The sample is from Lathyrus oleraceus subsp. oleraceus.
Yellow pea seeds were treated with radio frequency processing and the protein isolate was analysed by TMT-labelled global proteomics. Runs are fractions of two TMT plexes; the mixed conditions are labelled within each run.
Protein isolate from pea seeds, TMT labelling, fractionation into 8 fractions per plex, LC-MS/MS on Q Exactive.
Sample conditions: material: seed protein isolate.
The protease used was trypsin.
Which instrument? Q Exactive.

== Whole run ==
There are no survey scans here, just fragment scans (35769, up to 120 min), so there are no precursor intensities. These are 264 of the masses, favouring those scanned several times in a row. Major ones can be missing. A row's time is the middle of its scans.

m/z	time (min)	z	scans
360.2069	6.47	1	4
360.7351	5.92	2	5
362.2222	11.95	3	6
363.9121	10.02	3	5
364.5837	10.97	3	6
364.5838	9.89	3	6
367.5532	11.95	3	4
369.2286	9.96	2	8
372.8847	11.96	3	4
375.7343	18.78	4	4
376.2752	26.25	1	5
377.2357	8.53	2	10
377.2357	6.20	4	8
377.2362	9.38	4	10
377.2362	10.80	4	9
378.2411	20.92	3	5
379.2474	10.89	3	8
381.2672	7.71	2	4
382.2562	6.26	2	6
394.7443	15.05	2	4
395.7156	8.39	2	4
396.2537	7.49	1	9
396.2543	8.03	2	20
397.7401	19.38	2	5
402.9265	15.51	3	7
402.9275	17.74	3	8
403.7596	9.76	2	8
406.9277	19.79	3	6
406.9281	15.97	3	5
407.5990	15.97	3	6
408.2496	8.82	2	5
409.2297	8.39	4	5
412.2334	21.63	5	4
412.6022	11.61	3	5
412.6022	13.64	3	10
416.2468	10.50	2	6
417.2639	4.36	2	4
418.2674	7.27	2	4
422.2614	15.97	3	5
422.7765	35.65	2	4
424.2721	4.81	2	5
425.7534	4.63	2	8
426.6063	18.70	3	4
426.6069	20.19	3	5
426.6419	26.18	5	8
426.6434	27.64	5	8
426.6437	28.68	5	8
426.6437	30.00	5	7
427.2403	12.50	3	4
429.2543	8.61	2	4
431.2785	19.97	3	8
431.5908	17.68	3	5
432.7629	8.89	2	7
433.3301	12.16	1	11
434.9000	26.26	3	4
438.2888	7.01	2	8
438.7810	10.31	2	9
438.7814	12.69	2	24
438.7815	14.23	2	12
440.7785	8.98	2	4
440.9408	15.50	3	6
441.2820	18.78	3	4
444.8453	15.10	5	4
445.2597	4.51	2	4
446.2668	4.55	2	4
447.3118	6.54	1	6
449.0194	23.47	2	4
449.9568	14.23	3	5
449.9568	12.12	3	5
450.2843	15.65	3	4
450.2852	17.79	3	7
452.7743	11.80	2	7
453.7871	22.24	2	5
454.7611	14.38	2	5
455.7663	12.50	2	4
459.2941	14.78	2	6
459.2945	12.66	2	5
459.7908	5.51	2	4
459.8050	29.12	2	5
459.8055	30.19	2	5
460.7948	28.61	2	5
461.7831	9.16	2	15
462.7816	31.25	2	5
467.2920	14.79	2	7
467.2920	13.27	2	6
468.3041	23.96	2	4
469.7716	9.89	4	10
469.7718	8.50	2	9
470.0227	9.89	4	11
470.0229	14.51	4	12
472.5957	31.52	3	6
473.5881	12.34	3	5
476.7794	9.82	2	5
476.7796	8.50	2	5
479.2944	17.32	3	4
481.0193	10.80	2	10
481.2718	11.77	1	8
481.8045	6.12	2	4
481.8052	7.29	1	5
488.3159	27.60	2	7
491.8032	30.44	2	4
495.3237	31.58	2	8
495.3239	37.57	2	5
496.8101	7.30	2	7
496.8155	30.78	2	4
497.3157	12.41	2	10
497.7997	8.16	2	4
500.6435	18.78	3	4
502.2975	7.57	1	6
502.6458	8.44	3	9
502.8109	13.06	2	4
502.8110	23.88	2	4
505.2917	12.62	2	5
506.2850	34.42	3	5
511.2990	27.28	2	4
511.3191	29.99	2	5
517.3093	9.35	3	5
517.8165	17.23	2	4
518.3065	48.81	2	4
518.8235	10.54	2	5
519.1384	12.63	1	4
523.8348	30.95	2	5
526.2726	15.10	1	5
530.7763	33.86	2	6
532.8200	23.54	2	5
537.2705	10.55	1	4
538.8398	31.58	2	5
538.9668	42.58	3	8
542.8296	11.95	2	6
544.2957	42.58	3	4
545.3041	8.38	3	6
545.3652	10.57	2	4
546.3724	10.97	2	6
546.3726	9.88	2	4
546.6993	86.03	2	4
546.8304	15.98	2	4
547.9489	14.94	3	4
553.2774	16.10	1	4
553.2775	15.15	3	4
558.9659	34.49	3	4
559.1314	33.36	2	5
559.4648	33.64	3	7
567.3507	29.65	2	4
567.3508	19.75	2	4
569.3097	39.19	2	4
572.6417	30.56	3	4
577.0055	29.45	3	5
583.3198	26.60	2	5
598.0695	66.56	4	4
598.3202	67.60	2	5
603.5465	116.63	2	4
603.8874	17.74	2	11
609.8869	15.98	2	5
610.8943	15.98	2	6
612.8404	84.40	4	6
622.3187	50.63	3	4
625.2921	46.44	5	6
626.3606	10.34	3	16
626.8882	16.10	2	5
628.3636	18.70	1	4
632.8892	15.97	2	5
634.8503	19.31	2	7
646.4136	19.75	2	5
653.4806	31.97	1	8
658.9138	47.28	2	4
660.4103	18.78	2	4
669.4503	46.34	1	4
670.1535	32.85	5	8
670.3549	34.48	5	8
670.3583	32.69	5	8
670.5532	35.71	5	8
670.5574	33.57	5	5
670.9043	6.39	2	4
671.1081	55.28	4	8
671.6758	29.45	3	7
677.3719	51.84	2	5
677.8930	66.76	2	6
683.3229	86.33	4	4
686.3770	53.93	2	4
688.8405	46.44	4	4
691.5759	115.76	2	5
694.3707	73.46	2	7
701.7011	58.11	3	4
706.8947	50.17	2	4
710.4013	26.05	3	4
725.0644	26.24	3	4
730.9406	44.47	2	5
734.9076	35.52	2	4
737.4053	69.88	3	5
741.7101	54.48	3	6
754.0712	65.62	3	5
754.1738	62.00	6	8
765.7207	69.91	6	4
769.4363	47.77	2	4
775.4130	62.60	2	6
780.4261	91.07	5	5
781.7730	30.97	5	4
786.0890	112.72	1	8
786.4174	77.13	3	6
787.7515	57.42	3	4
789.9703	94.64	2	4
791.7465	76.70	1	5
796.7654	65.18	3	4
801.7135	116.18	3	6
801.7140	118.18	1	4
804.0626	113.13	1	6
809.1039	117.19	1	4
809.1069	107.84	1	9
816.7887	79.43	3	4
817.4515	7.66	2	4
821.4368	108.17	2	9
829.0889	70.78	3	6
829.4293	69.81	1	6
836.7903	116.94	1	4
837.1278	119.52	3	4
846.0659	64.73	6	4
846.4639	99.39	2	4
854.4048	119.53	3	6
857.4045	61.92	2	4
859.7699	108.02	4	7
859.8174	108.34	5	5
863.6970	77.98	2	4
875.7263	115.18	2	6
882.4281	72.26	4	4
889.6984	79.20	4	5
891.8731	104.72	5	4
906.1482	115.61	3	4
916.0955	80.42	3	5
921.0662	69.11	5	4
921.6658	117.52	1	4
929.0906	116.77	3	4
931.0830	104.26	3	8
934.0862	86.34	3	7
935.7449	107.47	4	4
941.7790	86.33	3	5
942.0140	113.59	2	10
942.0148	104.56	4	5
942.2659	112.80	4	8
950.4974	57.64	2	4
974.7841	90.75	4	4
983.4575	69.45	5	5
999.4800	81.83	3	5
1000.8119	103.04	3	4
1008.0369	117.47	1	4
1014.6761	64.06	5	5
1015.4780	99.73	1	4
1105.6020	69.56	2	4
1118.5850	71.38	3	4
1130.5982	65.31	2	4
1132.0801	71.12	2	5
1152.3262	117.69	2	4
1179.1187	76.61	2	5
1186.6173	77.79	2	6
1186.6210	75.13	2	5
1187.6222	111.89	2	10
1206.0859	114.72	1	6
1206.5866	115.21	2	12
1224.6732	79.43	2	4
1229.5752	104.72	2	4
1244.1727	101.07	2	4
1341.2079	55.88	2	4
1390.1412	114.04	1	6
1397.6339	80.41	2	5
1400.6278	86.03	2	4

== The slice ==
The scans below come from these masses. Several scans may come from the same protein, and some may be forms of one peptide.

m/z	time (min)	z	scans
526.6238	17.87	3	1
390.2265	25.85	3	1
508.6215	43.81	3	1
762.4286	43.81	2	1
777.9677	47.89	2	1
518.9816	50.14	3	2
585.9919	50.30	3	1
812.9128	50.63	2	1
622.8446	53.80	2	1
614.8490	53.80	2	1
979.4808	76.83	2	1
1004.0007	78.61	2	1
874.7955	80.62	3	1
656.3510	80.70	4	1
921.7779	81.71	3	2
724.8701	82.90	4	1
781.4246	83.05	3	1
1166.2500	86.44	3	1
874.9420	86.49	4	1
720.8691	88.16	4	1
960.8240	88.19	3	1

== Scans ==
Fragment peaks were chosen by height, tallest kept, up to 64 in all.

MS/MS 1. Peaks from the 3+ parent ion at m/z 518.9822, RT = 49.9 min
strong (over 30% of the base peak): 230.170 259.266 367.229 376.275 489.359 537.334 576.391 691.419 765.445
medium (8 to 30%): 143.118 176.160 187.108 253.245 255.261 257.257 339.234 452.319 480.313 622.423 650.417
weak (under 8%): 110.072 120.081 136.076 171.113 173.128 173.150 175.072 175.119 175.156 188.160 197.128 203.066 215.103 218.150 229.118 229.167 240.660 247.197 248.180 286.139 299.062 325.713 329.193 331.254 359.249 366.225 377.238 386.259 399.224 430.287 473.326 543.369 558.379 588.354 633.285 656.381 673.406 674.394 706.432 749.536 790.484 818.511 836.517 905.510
Peak annotations: 376.275 y1 +K(tmt), 489.359 y2 +I, 576.391 y3 +S, 691.419 y4 +N(deam), 790.484 y5 +V, 905.510 y6 +D, 367.229 b1 +(tmt)-H, 480.313 b2 +I, 240.660 b2(2+), 537.334 b3 +G, 650.417 b4 +I, 325.713 b4(2+), 765.445 b5 +D, 359.249 y1-17, 558.379 y3-18, 673.406 y4-18, 674.394 y4-17, 339.234 a1, 452.319 a2, 622.423 a4, 143.118 int. IG-28, 171.113 int. IG, 175.072 int. N(deam)S-28, 187.108 int. DV-28, 203.066 int. N(deam)S, 215.103 int. DV, 229.118 int. ID, 286.139 int. GID, 399.224 int. IGID, 110.072 immonium H, 230.170 tag ion
Top hit: (tmt)-HIGIDVN(deam)SIK(tmt)
Confidence in the match: 0.99

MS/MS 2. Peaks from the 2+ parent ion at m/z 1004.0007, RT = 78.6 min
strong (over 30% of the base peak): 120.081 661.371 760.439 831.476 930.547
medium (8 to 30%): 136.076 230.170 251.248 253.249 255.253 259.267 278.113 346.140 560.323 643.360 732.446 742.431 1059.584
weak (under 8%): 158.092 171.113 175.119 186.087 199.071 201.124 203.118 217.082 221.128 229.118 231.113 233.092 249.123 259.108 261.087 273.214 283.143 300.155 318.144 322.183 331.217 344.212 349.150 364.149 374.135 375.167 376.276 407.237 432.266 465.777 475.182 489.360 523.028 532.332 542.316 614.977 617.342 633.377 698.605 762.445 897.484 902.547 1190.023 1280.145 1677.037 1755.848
Peak annotations: 331.217 b1 +(tmt)-T, 432.266 b2 +T, 560.323 b3 +Q, 661.371 b4 +T, 760.439 b5 +V, 831.476 b6 +A, 930.547 b7 +V, 1059.584 b8 +E, 542.316 b3-18, 643.360 b4-18, 742.431 b5-18, 532.332 a3, 633.377 a4, 732.446 a5, 902.547 a7, 158.092 int. NA-28, 171.113 int. VA, 186.087 int. NA, 199.071 int. DT-18, 201.124 int. TV, 217.082 int. DT, 221.128 int. TF-28, 229.118 int. VE, 231.113 int. TF-18, 249.123 int. TF, 278.113 int. YN, 300.155 int. AVE, 346.140 int. FDT-18, 349.150 int. YNA, 364.149 int. FDT, 120.081 immonium F, 136.076 immonium Y, 230.170 tag ion
Top hit: (tmt)-TTQTVAVEFDTFYNAA
Confidence in the match: 0.99

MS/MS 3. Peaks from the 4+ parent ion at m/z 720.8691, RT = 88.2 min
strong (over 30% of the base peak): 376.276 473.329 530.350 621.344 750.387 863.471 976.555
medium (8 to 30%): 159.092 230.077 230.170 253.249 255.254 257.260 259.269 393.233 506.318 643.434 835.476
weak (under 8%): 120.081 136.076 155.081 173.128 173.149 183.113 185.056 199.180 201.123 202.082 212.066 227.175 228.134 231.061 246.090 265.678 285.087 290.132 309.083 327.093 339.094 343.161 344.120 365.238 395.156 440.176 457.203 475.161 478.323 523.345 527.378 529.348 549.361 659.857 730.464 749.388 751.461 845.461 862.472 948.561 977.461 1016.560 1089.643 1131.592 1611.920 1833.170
Peak annotations: 376.276 y1 +K(tmt), 473.329 y2 +P, 530.350 y3 +G, 265.678 y3(2+), 643.434 y4 +L, 730.464 y5 +S, 1016.560 y8 +DGN, 1131.592 y9 +D, 393.233 b1 +(tmt)-Y, 506.318 b2 +L, 621.344 b3 +D, 750.387 b4 +E, 863.471 b5 +L, 976.555 b6 +I, 1089.643 b7 +L, 845.461 b5-18, 365.238 a1, 478.323 a2, 835.476 a5, 948.561 a6, 155.081 int. GP, 173.128 int. SL-28, 183.113 int. SL-18, 199.180 int. LI-28, 201.123 int. SL, 202.082 int. NS, 227.175 int. LI, 228.134 int. LN, 230.077 int. ND, 231.061 int. DD, 246.090 int. NM, 343.161 int. LND, 344.120 int. NDN, 457.203 int. LNDN, 475.161 int. NDNM, 136.076 immonium Y, 159.092 immonium W, 230.170 tag ion
Top hit: (tmt)-YLDELILNDNMWDDGNSLGPK(tmt)
Confidence in the match: 0.99

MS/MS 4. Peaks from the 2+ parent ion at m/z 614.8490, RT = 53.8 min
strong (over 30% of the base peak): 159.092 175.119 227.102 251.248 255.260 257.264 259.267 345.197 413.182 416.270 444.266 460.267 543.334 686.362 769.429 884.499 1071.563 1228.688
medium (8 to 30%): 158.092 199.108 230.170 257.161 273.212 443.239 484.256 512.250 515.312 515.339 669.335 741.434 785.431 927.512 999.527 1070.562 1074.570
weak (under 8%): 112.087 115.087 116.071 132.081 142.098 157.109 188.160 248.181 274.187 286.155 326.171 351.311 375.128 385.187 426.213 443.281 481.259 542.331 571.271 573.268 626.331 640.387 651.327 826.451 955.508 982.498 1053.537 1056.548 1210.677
Peak annotations: 175.119 y1 +R, 274.187 y2 +V, 460.267 y3 +W, 686.362 y5 +PE, 785.431 y6 +V, 884.499 y7 +V, 345.197 b1 +(tmt)-D, 444.266 b2 +V, 543.334 b3 +V, 640.387 b4 +P, 769.429 b5 +E, 955.508 b6 +W, 157.109 y1-18, 158.092 y1-17, 257.161 y2-17, 443.239 y3-17, 286.155 y4-18(2+), 669.335 y5-17, 416.270 a2, 515.339 a3, 741.434 a5, 927.512 a6, 1228.688 precursor, 199.108 int. PE-28, 227.102 int. PE, 326.171 int. VPE, 413.182 int. PEW, 512.250 int. VPEW, 112.087 immonium R-17, 159.092 immonium W, 230.170 tag ion
Top hit: (tmt)-DVVPEWVR
Confidence in the match: 0.99

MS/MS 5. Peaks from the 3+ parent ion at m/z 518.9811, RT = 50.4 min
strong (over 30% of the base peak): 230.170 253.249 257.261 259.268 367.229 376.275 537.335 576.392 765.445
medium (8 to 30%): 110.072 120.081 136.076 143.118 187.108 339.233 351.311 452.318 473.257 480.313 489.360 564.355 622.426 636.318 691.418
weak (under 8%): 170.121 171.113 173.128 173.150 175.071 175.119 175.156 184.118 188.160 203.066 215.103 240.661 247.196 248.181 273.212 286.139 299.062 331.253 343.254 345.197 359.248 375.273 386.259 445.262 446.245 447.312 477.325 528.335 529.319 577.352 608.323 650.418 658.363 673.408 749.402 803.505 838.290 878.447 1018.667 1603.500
Same precursor as scan 1 and at about the same time. Shared peaks include that scan's b2(2+), b3, b4, b5, y1, y2, y3 and y4.
Peak annotations: 376.275 y1 +K(tmt), 489.360 y2 +I, 576.392 y3 +S, 691.418 y4 +N(deam), 367.229 b1 +(tmt)-H, 184.118 b1(2+), 480.313 b2 +I, 240.661 b2(2+), 537.335 b3 +G, 650.418 b4 +I, 765.445 b5 +D, 359.248 y1-17, 673.408 y4-18, 339.233 a1, 452.318 a2, 622.426 a4, 143.118 int. IG-28, 171.113 int. IG, 175.071 int. N(deam)S-28, 187.108 int. DV-28, 203.066 int. N(deam)S, 215.103 int. DV, 286.139 int. GID, 110.072 immonium H, 230.170 tag ion
Top hit: (tmt)-HIGIDVN(deam)SIK(tmt)
Confidence in the match: 0.99

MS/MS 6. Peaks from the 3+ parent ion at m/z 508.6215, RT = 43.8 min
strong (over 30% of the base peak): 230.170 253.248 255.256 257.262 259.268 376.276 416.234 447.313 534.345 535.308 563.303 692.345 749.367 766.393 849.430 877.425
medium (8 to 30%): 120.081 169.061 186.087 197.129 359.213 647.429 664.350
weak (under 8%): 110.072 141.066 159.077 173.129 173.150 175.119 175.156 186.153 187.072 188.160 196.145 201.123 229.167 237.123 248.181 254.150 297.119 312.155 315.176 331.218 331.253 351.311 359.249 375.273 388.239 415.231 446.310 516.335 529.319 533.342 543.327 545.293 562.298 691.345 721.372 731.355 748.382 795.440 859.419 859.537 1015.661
Peak annotations: 376.276 y1 +K(tmt), 447.313 y2 +A, 534.345 y3 +S, 647.429 y4 +I, 359.213 b1 +(tmt)-E, 416.234 b2 +G, 563.303 b3 +F, 692.345 b4 +E, 749.367 b5 +G, 877.425 b6 +Q, 359.249 y1-17, 516.335 y3-18, 545.293 b3-18, 731.355 b5-18, 859.419 b6-18, 331.218 a1, 388.239 a2, 535.308 a3, 664.350 a4, 721.372 a5, 849.430 a6, 141.066 int. SA-18, 159.077 int. SA, 169.061 int. EG-18, 173.129 int. IS-28, 186.087 int. GQ, 187.072 int. EG, 201.123 int. IS, 120.081 immonium F, 230.170 tag ion
Top hit: (tmt)-EGFEGQISAK(tmt)
Confidence in the match: 0.99

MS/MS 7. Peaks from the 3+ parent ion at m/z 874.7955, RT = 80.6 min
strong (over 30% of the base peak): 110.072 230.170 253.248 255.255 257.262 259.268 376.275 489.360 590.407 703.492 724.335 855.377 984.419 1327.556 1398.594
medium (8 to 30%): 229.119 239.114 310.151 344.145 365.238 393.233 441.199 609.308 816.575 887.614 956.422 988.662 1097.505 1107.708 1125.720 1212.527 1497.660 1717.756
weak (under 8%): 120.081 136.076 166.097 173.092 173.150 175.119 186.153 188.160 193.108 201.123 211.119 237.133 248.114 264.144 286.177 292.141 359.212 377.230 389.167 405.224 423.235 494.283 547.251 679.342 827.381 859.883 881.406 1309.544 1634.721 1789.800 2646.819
Peak annotations: 376.275 y1 +K(tmt), 489.360 y2 +L, 590.407 y3 +T, 703.492 y4 +L, 816.575 y5 +I, 887.614 y6 +A, 988.662 y7 +T, 1125.720 y8 +H, 393.233 b1 +(tmt)-Y, 494.283 b2 +T, 609.308 b3 +D, 724.335 b4 +D, 855.377 b5 +M, 984.419 b6 +E, 1097.505 b7 +L, 1212.527 b8 +D, 1327.556 b9 +D, 1398.594 b10 +A, 1497.660 b11 +V, 1634.721 b12 +H, 1107.708 y8-18, 1309.544 b9-18, 1717.756 b13-18, 365.238 a1, 827.381 a5, 956.422 a6, 173.092 int. TA, 201.123 int. LD-28, 211.119 int. HT-28, 229.119 int. LD, 237.133 int. VH, 239.114 int. HT, 286.177 int. TAI, 292.141 int. HTA-18, 310.151 int. HTA, 344.145 int. LDD, 423.235 int. HTAI, 110.072 immonium H, 136.076 immonium Y, 230.170 tag ion
Top hit: (tmt)-YTDDMELDDAVHTAILTLK(tmt)
Confidence in the match: 0.99

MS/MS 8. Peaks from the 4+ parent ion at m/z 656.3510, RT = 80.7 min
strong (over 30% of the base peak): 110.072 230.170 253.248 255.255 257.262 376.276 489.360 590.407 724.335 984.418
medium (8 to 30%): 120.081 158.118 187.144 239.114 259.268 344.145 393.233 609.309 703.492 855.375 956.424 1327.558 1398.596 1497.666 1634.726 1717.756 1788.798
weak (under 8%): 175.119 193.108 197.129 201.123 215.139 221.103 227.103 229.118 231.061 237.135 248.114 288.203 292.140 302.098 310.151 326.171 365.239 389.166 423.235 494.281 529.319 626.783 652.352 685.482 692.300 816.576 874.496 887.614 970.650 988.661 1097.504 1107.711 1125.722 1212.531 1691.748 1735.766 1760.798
The same neutral mass as scan 7, at another charge and at about the same time. Recurring here: that scan's y1, y2, y3, y4, y5, y6, y7 and y8.
Peak annotations: 376.276 y1 +K(tmt), 489.360 y2 +L, 590.407 y3 +T, 703.492 y4 +L, 816.576 y5 +I, 887.614 y6 +A, 988.661 y7 +T, 1125.722 y8 +H, 393.233 b1 +(tmt)-Y, 494.281 b2 +T, 609.309 b3 +D, 724.335 b4 +D, 855.375 b5 +M, 984.418 b6 +E, 1097.504 b7 +L, 1212.531 b8 +D, 1327.558 b9 +D, 1398.596 b10 +A, 1497.666 b11 +V, 1634.726 b12 +H, 1735.766 b13 +T, 685.482 y4-18, 970.650 y7-18, 1107.711 y8-18, 1717.756 b13-18, 1788.798 b14-18, 365.239 a1, 956.424 a6, 187.144 int. LT-28, 197.129 int. LT-18, 201.123 int. LD-28, 215.139 int. LT, 221.103 int. HT-18, 229.118 int. LD, 231.061 int. DD, 237.135 int. VH, 239.114 int. HT, 292.140 int. HTA-18, 302.098 int. DDA, 310.151 int. HTA, 344.145 int. LDD, 423.235 int. HTAI, 110.072 immonium H, 230.170 tag ion
Top hit: (tmt)-YTDDMELDDAVHTAILTLK(tmt)
Confidence in the match: 0.99

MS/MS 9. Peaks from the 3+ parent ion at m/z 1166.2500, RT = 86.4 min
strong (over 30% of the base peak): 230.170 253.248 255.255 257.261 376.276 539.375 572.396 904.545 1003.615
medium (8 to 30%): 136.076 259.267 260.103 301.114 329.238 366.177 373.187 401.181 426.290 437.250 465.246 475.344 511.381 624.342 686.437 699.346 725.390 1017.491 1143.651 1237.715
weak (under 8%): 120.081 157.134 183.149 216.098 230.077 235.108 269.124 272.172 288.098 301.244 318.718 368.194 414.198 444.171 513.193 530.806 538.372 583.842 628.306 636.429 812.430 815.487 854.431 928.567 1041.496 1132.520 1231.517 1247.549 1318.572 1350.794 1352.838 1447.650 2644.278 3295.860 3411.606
Peak annotations: 376.276 y1 +K[+229.1629], 475.344 y2 +V, 624.342 y3 +C[+45.9877], 725.390 y4 +T, 854.431 y5 +E, 1017.491 y6 +Y, 1132.520 y7 +D, 1247.549 y8 +D, 329.238 b1 +[+229.1629]-V, 426.290 b2 +P, 539.375 b3 +I, 636.429 b4 +P, 904.545 b7 +PGN, 1003.615 b8 +V, 1237.715 b10 +YA, 1350.794 b11 +I, 301.244 a1, 511.381 a3, 230.077 int. ND, 235.108 int. YA, 269.124 int. PGN, 301.114 int. NDA, 366.177 int. PPGN, 368.194 int. PGNV, 414.198 int. AIND, 465.246 int. PPGNV, 628.306 int. PPGNVY, 136.076 immonium Y, 230.170 tag ion
Top hit: [+229.1629]-VPIPPGNVYAINDALSAEGAADDYETC[+45.9877]VK[+229.1629]
Confidence in the match: 0.90

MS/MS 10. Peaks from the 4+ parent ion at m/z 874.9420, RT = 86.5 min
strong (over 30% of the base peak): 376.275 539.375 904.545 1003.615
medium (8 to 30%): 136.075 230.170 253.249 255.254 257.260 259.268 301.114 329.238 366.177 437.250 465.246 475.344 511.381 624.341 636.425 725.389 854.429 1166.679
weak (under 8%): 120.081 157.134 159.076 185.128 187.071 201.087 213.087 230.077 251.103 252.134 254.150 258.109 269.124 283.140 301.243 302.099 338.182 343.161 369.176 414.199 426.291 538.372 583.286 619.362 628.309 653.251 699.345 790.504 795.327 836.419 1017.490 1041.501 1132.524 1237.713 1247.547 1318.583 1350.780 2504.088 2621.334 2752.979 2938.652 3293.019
The same neutral mass as scan 9, in a different charge state and at about the same time. Recurring here: that scan's y1, y2, y3, y4, y5, y6, y7 and y8.
Peak annotations: 376.275 y1 +K[+229.1629], 475.344 y2 +V, 624.341 y3 +C[+45.9877], 725.389 y4 +T, 854.429 y5 +E, 1017.490 y6 +Y, 1132.524 y7 +D, 1247.547 y8 +D, 1318.583 y9 +A, 329.238 b1 +[+229.1629]-V, 426.291 b2 +P, 539.375 b3 +I, 636.425 b4 +P, 790.504 b6 +PG, 904.545 b7 +N, 1003.615 b8 +V, 1166.679 b9 +Y, 1237.713 b10 +A, 836.419 y5-18, 301.243 a1, 511.381 a3, 157.134 int. AI-28, 159.076 int. SA, 185.128 int. AI, 187.071 int. DA, 201.087 int. AE, 230.077 int. ND, 252.134 int. PPG, 258.109 int. AEG, 269.124 int. PGN, 301.114 int. NDA, 302.099 int. ADD, 343.161 int. IND, 366.177 int. PPGN, 414.199 int. AIND, 465.246 int. PPGNV, 628.309 int. PPGNVY, 136.075 immonium Y, 230.170 tag ion
Top hit: [+229.1629]-VPIPPGNVYAINDALSAEGAADDYETC[+45.9877]VK[+229.1629]
Confidence in the match: 0.90

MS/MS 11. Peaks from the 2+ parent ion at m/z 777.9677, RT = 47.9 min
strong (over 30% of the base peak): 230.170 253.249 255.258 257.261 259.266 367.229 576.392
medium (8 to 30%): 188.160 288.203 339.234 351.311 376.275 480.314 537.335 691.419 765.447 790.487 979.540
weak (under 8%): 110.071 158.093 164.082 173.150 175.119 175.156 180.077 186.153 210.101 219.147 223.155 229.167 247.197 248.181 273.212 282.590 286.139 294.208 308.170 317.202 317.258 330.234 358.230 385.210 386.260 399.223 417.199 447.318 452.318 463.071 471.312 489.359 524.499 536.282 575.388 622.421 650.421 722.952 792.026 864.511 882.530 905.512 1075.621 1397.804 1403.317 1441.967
Same neutral mass as scan 5, in a different charge state, but 2 min earlier. The peaks in common include that scan's b2, b3, b4, b5, y1, y2, y3 and y4.
Peak annotations: 376.275 y1 +K(tmt), 489.359 y2 +I, 576.392 y3 +S, 691.419 y4 +N(deam), 790.487 y5 +V, 905.512 y6 +D, 1075.621 y8 +GI, 367.229 b1 +(tmt)-H, 480.314 b2 +I, 537.335 b3 +G, 650.421 b4 +I, 765.447 b5 +D, 864.511 b6 +V, 979.540 b7 +N(deam), 339.234 a1, 452.318 a2, 622.421 a4, 286.139 int. GID, 385.210 int. GIDV, 399.223 int. IGID, 110.071 immonium H, 230.170 tag ion
Top hit: (tmt)-HIGIDVN(deam)SIK(tmt)
Confidence in the match: 0.99

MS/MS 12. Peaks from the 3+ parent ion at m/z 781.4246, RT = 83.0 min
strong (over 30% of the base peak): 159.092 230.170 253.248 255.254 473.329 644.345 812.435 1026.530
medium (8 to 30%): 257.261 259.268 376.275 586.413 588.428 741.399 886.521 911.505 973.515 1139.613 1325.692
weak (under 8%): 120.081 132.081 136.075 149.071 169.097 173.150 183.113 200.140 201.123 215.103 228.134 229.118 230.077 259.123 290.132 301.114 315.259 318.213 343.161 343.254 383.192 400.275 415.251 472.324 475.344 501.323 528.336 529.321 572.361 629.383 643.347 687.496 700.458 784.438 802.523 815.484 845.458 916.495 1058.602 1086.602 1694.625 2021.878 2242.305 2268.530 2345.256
Peak annotations: 376.275 y1 +K(tmt), 473.329 y2 +P, 586.413 y3 +L, 700.458 y4 +N, 815.484 y5 +D, 886.521 y6 +A, 343.254 b1 +(tmt)-L, 400.275 b2 +G, 529.321 b3 +E, 644.345 b4 +D, 741.399 b5 +P, 812.435 b6 +A, 911.505 b7 +V, 1026.530 b8 +D, 1139.613 b9 +I, 1325.692 b10 +W, 315.259 a1, 501.323 a3, 784.438 a6, 169.097 int. PA, 200.140 int. NL-28, 201.123 int. DI-28, 215.103 int. VD, 228.134 int. NL, 229.118 int. DI, 230.077 int. DN, 301.114 int. ADN, 343.161 int. DNL, 383.192 int. DPAV, 159.092 immonium W, 230.170 tag ion
Top hit: (tmt)-LGEDPAVDIWMADNLPK(tmt)
Confidence in the match: 0.99
Apparently also in the isolation window: (tmt)-GQLTSEAGIVENLDVLVK(tmt)/3 at m/z 781.79, with 415.251 b2, 475.344 y2, 528.336 b3, 588.428 y3, 629.383 b4, 687.496 y4, 802.523 y5, 845.458 b6, 916.495 b7, 973.515 b8, 1086.602 b9

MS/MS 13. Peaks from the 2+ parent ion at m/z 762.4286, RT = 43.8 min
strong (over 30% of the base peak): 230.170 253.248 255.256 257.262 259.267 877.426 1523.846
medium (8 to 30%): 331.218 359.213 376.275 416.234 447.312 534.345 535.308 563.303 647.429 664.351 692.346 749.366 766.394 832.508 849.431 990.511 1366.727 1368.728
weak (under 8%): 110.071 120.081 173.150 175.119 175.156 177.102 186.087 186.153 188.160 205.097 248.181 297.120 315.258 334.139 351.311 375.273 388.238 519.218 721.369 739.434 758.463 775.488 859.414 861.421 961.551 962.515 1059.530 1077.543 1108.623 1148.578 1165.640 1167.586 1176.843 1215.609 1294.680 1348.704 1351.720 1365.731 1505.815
The same neutral mass as scan 6, at another charge and at about the same time. The peaks in common include scan 6's b3, b4, b5, b6, y1, y2, y3 and y4.
Peak annotations: 376.275 y1 +K(tmt), 447.312 y2 +A, 534.345 y3 +S, 647.429 y4 +I, 775.488 y5 +Q, 832.508 y6 +G, 961.551 y7 +E, 1108.623 y8 +F, 1165.640 y9 +G, 359.213 b1 +(tmt)-E, 416.234 b2 +G, 563.303 b3 +F, 692.346 b4 +E, 749.366 b5 +G, 877.426 b6 +Q, 990.511 b7 +I, 1077.543 b8 +S, 1148.578 b9 +A, 758.463 y5-17, 859.414 b6-18, 1059.530 b8-18, 331.218 a1, 388.238 a2, 535.308 a3, 664.351 a4, 721.369 a5, 849.431 a6, 962.515 a7, 1523.846 precursor, 334.139 int. GFE, 120.081 immonium F, 230.170 tag ion
Top hit: (tmt)-EGFEGQISAK(tmt)
Confidence in the match: 0.99

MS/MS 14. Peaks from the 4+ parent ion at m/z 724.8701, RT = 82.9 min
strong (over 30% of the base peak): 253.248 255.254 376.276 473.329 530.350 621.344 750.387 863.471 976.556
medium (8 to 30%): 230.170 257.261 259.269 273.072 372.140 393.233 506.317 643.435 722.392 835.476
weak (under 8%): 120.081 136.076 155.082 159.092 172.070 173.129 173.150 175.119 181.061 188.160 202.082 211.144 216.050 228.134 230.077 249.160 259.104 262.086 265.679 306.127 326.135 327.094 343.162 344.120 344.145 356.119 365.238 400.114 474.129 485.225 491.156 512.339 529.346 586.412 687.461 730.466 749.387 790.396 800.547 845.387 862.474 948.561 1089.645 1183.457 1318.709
Compared with scan 3, this peptide measures about 16.00 Da heavier. The peaks in common include scan 3's b6, b7, y1, y2, y3, y3(2+), y4 and y5.
Peak annotations: 376.276 y1 +K(tmt), 473.329 y2 +P, 530.350 y3 +G, 265.679 y3(2+), 643.435 y4 +L, 730.466 y5 +S, 393.233 b1 +(tmt)-Y, 506.317 b2 +L, 621.344 b3 +D, 750.387 b4 +E, 863.471 b5 +L, 976.556 b6 +I, 1089.645 b7 +L, 1318.709 b9 +ND, 512.339 y3-18, 365.238 a1, 722.392 a4, 835.476 a5, 948.561 a6, 155.082 int. GP, 172.070 int. GN, 202.082 int. NS, 228.134 int. LN, 230.077 int. ND, 259.104 int. GNS, 262.086 int. NM(ox), 343.162 int. LND, 344.120 int. NDN, 491.156 int. NDNM(ox), 136.076 immonium Y, 159.092 immonium W, 230.170 tag ion
Top hit: (tmt)-YLDELILNDNM(ox)WDDGNSLGPK(tmt)
Confidence in the match: 0.99

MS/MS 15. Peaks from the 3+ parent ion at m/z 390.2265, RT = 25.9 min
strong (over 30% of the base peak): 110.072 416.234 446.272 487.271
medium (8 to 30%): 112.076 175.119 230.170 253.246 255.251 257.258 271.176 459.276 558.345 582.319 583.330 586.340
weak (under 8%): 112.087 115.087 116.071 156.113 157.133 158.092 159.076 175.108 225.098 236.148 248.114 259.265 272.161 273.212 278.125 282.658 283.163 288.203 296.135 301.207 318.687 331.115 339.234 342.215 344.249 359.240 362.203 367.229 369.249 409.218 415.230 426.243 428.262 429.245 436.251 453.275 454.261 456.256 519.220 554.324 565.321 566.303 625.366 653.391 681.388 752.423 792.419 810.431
Peak annotations: 175.119 y1 +R, 288.203 y2 +L, 359.240 y3 +A, 446.272 y4 +S, 583.330 y5 +H, 301.207 b1 +(tmt)-A, 416.234 b2 +D, 487.271 b3 +A, 586.340 b4 +V, 362.203 b5(2+) +H, 810.431 b6 +S, 158.092 y1-17, 271.176 y2-17, 342.215 y3-17, 428.262 y4-18, 429.245 y4-17, 565.321 y5-18, 566.303 y5-17, 283.163 y5-18(2+), 792.419 b6-18, 273.212 a1, 459.276 a3, 558.345 a4, 159.076 int. SA, 225.098 int. HS, 272.161 int. SAL, 278.125 int. HSA-18, 296.135 int. HSA, 409.218 int. HSAL, 110.072 immonium H, 112.087 immonium R-17, 230.170 tag ion
Top hit: (tmt)-ADAVHSALR
Confidence in the match: 0.99

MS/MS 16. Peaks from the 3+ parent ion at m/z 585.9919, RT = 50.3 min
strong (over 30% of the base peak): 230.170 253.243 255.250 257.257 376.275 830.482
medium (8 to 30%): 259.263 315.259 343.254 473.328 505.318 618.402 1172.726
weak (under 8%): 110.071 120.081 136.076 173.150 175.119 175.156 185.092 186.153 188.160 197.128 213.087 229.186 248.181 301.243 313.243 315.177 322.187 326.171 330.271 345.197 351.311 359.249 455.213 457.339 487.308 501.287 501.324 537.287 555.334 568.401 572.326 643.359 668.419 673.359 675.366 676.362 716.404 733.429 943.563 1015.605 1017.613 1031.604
Peak annotations: 175.119 y1 +R, 501.287 b3 +(tmt)-EAA, 572.326 b4 +A, 643.359 b5 +A, 230.170 tag ion
Top hit: (tmt)-EAAAALAAVEAQQQR
Confidence in the match: 0.25
Also possible: something else (confidence 0.75)

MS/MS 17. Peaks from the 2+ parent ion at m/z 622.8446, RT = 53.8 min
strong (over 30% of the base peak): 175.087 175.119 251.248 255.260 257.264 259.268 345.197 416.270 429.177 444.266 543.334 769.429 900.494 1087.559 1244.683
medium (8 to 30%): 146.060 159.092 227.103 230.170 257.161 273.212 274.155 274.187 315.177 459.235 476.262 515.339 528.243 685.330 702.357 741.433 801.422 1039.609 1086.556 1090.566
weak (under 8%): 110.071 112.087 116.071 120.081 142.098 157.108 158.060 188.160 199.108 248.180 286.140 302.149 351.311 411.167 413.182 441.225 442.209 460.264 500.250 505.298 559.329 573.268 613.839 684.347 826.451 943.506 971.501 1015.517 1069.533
Against scan 4, the neutral mass is about 15.99 Da heavier. The peaks in common include that scan's b1, b2, b3, b5, y1 and y2. Moved by the same mass: scan 4's b6 to 971.501, y3 to 476.262, y5 to 702.357, y6 to 801.422, y7 to 900.494.
Peak annotations: 175.119 y1 +R, 274.187 y2 +V, 476.262 y3 +W(ox), 702.357 y5 +PE, 801.422 y6 +V, 900.494 y7 +V, 345.197 b1 +(tmt)-D, 444.266 b2 +V, 543.334 b3 +V, 769.429 b5 +PE, 971.501 b6 +W(ox), 157.108 y1-18, 257.161 y2-17, 459.235 y3-17, 684.347 y5-18, 685.330 y5-17, 416.270 a2, 515.339 a3, 741.433 a5, 943.506 a6, 613.839 precursor-18(2+), 1244.683 precursor, 199.108 int. PE-28, 227.103 int. PE, 274.155 int. W(ox)V-28, 302.149 int. W(ox)V, 411.167 int. PEW(ox)-18, 429.177 int. PEW(ox), 528.243 int. VPEW(ox), 112.087 immonium R-17, 159.092 immonium W, 230.170 tag ion
Top hit: (tmt)-DVVPEW(ox)VR
Confidence in the match: 0.75
Also possible: something else (confidence 0.25)

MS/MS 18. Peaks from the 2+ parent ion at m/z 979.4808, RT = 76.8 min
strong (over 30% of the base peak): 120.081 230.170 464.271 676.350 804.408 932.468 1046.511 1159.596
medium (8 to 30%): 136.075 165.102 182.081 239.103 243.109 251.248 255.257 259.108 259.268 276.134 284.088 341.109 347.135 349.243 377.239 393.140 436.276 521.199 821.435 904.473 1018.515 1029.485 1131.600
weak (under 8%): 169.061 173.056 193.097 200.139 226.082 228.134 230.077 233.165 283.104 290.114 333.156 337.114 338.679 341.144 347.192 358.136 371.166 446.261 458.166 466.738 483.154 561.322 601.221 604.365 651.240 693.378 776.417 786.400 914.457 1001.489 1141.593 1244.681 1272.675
Peak annotations: 182.081 y1 +Y, 239.103 y2 +G, 377.239 b1 +(tmt)-F, 464.271 b2 +S, 561.322 b3 +P, 676.350 b4 +D, 804.408 b5 +Q, 932.468 b6 +Q, 1046.511 b7 +N, 1159.596 b8 +L, 1272.675 b9 +I, 393.140 y4-18, 521.199 y5-18, 446.261 b2-18, 786.400 b5-18, 914.457 b6-18, 1029.485 b7-17, 1141.593 b8-18, 349.243 a1, 436.276 a2, 776.417 a5, 904.473 a6, 1018.515 a7, 1131.600 a8, 1244.681 a9, 173.056 int. GD, 200.139 int. NL-28, 228.134 int. NL, 230.077 int. GDG, 243.109 int. QN, 276.134 int. FQ, 333.156 int. FQG, 341.144 int. PDQ, 358.136 int. QGDG, 371.166 int. QQN, 120.081 immonium F, 136.075 immonium Y, 230.170 tag ion
Top hit: (tmt)-FSPDQQNLIFQGDGY
Confidence in the match: 0.99

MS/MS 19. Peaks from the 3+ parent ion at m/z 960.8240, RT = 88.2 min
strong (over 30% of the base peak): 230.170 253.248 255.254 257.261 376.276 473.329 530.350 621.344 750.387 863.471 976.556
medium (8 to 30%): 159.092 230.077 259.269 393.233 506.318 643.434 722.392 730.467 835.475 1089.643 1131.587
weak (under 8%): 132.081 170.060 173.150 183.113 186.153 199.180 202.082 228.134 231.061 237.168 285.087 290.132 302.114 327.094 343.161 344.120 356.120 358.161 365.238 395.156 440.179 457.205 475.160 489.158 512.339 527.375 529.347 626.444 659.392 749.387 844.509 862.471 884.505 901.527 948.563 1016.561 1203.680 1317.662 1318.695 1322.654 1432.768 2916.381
The same neutral mass as scan 3, at another charge and at about the same time. Recurring here: that scan's b7, y1, y2, y3, y4, y5, y8 and y9.
Peak annotations: 376.276 y1 +K(tmt), 473.329 y2 +P, 237.168 y2(2+), 530.350 y3 +G, 643.434 y4 +L, 730.467 y5 +S, 844.509 y6 +N, 901.527 y7 +G, 1016.561 y8 +D, 1131.587 y9 +D, 1317.662 y10 +W, 393.233 b1 +(tmt)-Y, 506.318 b2 +L, 621.344 b3 +D, 750.387 b4 +E, 863.471 b5 +L, 976.556 b6 +I, 1089.643 b7 +L, 1203.680 b8 +N, 512.339 y3-18, 884.505 y7-17, 365.238 a1, 722.392 a4, 835.475 a5, 948.563 a6, 202.082 int. NS, 228.134 int. LN, 230.077 int. ND, 231.061 int. DD, 302.114 int. WD, 343.161 int. LND, 344.120 int. NDN, 358.161 int. LDE, 457.205 int. LNDN, 475.160 int. NDNM, 159.092 immonium W, 230.170 tag ion
Top hit: (tmt)-YLDELILNDNMWDDGNSLGPK(tmt)
Confidence in the match: 0.99

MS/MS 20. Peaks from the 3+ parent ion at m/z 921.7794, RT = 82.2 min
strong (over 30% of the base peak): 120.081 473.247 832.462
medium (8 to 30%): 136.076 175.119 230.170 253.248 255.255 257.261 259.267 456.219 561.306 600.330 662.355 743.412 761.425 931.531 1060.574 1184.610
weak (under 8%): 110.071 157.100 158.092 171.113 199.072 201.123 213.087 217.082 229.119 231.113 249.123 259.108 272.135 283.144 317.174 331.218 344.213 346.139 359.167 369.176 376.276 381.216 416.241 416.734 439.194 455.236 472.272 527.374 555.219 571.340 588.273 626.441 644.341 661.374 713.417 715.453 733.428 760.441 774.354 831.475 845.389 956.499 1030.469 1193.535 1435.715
Peak annotations: 175.119 y1 +R, 473.247 y4 +PSN, 588.273 y5 +D, 774.354 y6 +W, 845.389 y7 +A, 1030.469 y9 +NA, 1193.535 y10 +Y, 331.218 b1 +(tmt)-T, 561.306 b3 +TQ(deam), 662.355 b4 +T, 761.425 b5 +V, 832.462 b6 +A, 931.531 b7 +V, 1060.574 b8 +E, 158.092 y1-17, 272.135 y2-17, 359.167 y3-17, 455.236 y4-18, 456.219 y4-17, 644.341 b4-18, 743.412 b5-18, 733.428 a5, 171.113 int. VA, 199.072 int. DT-18, 201.123 int. TV, 213.087 int. DP, 217.082 int. DT, 229.119 int. VE, 231.113 int. TF-18, 249.123 int. TF, 120.081 immonium F, 136.076 immonium Y, 230.170 tag ion
Top hit: (tmt)-TTQ(deam)TVAVEFDTFYNAAWDPSNR
Confidence in the match: 0.98

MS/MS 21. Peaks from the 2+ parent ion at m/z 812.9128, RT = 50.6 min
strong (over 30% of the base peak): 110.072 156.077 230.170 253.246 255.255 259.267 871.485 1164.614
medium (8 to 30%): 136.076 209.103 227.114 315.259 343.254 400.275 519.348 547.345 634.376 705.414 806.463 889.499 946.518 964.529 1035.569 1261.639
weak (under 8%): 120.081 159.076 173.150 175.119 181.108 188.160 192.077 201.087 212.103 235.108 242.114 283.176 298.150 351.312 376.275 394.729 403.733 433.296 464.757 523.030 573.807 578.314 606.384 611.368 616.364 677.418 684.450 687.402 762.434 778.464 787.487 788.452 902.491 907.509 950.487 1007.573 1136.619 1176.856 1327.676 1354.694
Peak annotations: 156.077 y1 +H, 227.114 y2 +A, 298.150 y3 +A, 343.254 b1 +(tmt)-I, 400.275 b2 +G, 547.345 b3 +F, 634.376 b4 +S, 705.414 b5 +A, 806.463 b6 +T, 907.509 b7 +T, 964.529 b8 +G, 1035.569 b9 +A, 1164.614 b10 +E, 1327.676 b11 +Y, 209.103 y2-18, 616.364 b4-18, 687.402 b5-18, 788.452 b6-18, 889.499 b7-18, 946.518 b8-18, 315.259 a1, 519.348 a3, 606.384 a4, 677.418 a5, 778.464 a6, 1007.573 a9, 1136.619 a10, 159.076 int. SA, 201.087 int. AE, 235.108 int. FS, 110.072 immonium H, 120.081 immonium F, 136.076 immonium Y, 230.170 tag ion
Top hit: (tmt)-IGFSATTGAEYAAH
Confidence in the match: 0.99

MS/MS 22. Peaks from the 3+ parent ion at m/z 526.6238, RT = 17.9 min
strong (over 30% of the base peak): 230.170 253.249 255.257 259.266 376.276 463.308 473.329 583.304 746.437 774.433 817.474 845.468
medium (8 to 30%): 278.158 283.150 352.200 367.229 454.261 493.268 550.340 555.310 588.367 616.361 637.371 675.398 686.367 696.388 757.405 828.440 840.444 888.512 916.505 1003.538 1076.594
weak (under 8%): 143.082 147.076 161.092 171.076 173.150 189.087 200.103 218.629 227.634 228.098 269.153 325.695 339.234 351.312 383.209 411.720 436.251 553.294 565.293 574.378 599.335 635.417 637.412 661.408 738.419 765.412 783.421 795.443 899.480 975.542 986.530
Peak annotations: 376.276 y1 +K(tmt), 463.308 y2 +S, 550.340 y3 +S, 637.371 y4 +S, 738.419 y5 +T, 795.443 y6 +G, 367.229 b1 +(tmt)-H, 454.261 b2 +S, 227.634 b2(2+), 583.304 b3 +E, 696.388 b4 +L, 783.421 b5 +S, 840.444 b6 +G, 436.251 b2-18, 218.629 b2-18(2+), 565.293 b3-18, 283.150 b3-18(2+), 765.412 b5-18, 383.209 b5-18(2+), 411.720 b6-18(2+), 339.234 a1, 555.310 a3, 230.170 tag ion
Top hit: (tmt)-HSELSGTSSSK(tmt)
Confidence in the match: 0.99

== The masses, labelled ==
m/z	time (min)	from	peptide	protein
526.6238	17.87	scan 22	(tmt)-HSELSGTSSSK(tmt)	LECA
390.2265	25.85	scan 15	(tmt)-ADAVHSALR	Probable 6-phosphogluconolactonase (A0A9D4WRB9)
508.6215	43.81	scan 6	(tmt)-EGFEGQISAK(tmt)	Proteasome subunit alpha type (A0A9D4YJD4)
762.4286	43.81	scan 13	(tmt)-EGFEGQISAK(tmt)	Proteasome subunit alpha type (A0A9D4YJD4)
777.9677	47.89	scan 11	(tmt)-HIGIDVN(deam)SIK(tmt)	LECA
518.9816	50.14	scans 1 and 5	(tmt)-HIGIDVN(deam)SIK(tmt)	LECA
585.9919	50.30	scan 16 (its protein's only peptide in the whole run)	(tmt)-EAAAALAAVEAQQQR (only a guess)	SH3 domain-containing protein 2 (A0A9D4VT50), if the peptide is right (rests on one peptide)
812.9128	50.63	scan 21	(tmt)-IGFSATTGAEYAAH	LECA
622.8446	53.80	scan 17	(tmt)-DVVPEW(ox)VR (uncertain)	LECA, if the peptide is right
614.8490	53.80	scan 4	(tmt)-DVVPEWVR	LECA
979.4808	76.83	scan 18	(tmt)-FSPDQQNLIFQGDGY	LECA
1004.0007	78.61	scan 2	(tmt)-TTQTVAVEFDTFYNAA	LECA
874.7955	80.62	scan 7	(tmt)-YTDDMELDDAVHTAILTLK(tmt)	Proteasome subunit alpha type (A0A9D4YJD4)
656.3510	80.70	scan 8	(tmt)-YTDDMELDDAVHTAILTLK(tmt)	Proteasome subunit alpha type (A0A9D4YJD4)
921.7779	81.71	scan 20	(tmt)-TTQ(deam)TVAVEFDTFYNAAWDPSNR	LECA
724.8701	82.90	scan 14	(tmt)-YLDELILNDNM(ox)WDDGNSLGPK(tmt)	Proteasome subunit beta (A0A9D4YML7)
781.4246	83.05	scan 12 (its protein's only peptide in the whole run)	(tmt)-LGEDPAVDIWMADNLPK(tmt)	Xaa-Pro aminopeptidase (A0A9D5BD02) (rests on one peptide)
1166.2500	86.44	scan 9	[+229.1629]-VPIPPGNVYAINDALSAEGAADDYETC[+45.9877]VK[+229.1629]	Probable 6-phosphogluconolactonase (A0A9D4WRB9)
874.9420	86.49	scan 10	[+229.1629]-VPIPPGNVYAINDALSAEGAADDYETC[+45.9877]VK[+229.1629]	Probable 6-phosphogluconolactonase (A0A9D4WRB9)
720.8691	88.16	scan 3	(tmt)-YLDELILNDNMWDDGNSLGPK(tmt)	Proteasome subunit beta (A0A9D4YML7)
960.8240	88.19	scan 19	(tmt)-YLDELILNDNMWDDGNSLGPK(tmt)	Proteasome subunit beta (A0A9D4YML7)

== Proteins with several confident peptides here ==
- Scans 1, 2, 4, 5, 11, 18, 20, 21 and 22: 7 peptides of Lectin (LECA, P02867). These scans cover residues 41-55, 142-163, 166-175, 231-252 and 260-270 of its 275 residues. Scan 17 may belong here too.
- Scans 6, 7, 8 and 13: 2 peptides of Proteasome subunit alpha type (KIW84_010262, A0A9D4YJD4). These scans cover residues 178-206 of its 235 residues.
- Scans 9, 10 and 15: 2 peptides of Probable 6-phosphogluconolactonase (KIW84_052301, A0A9D4WRB9). These scans cover residues 155-183 and 269-277 of its 309 residues.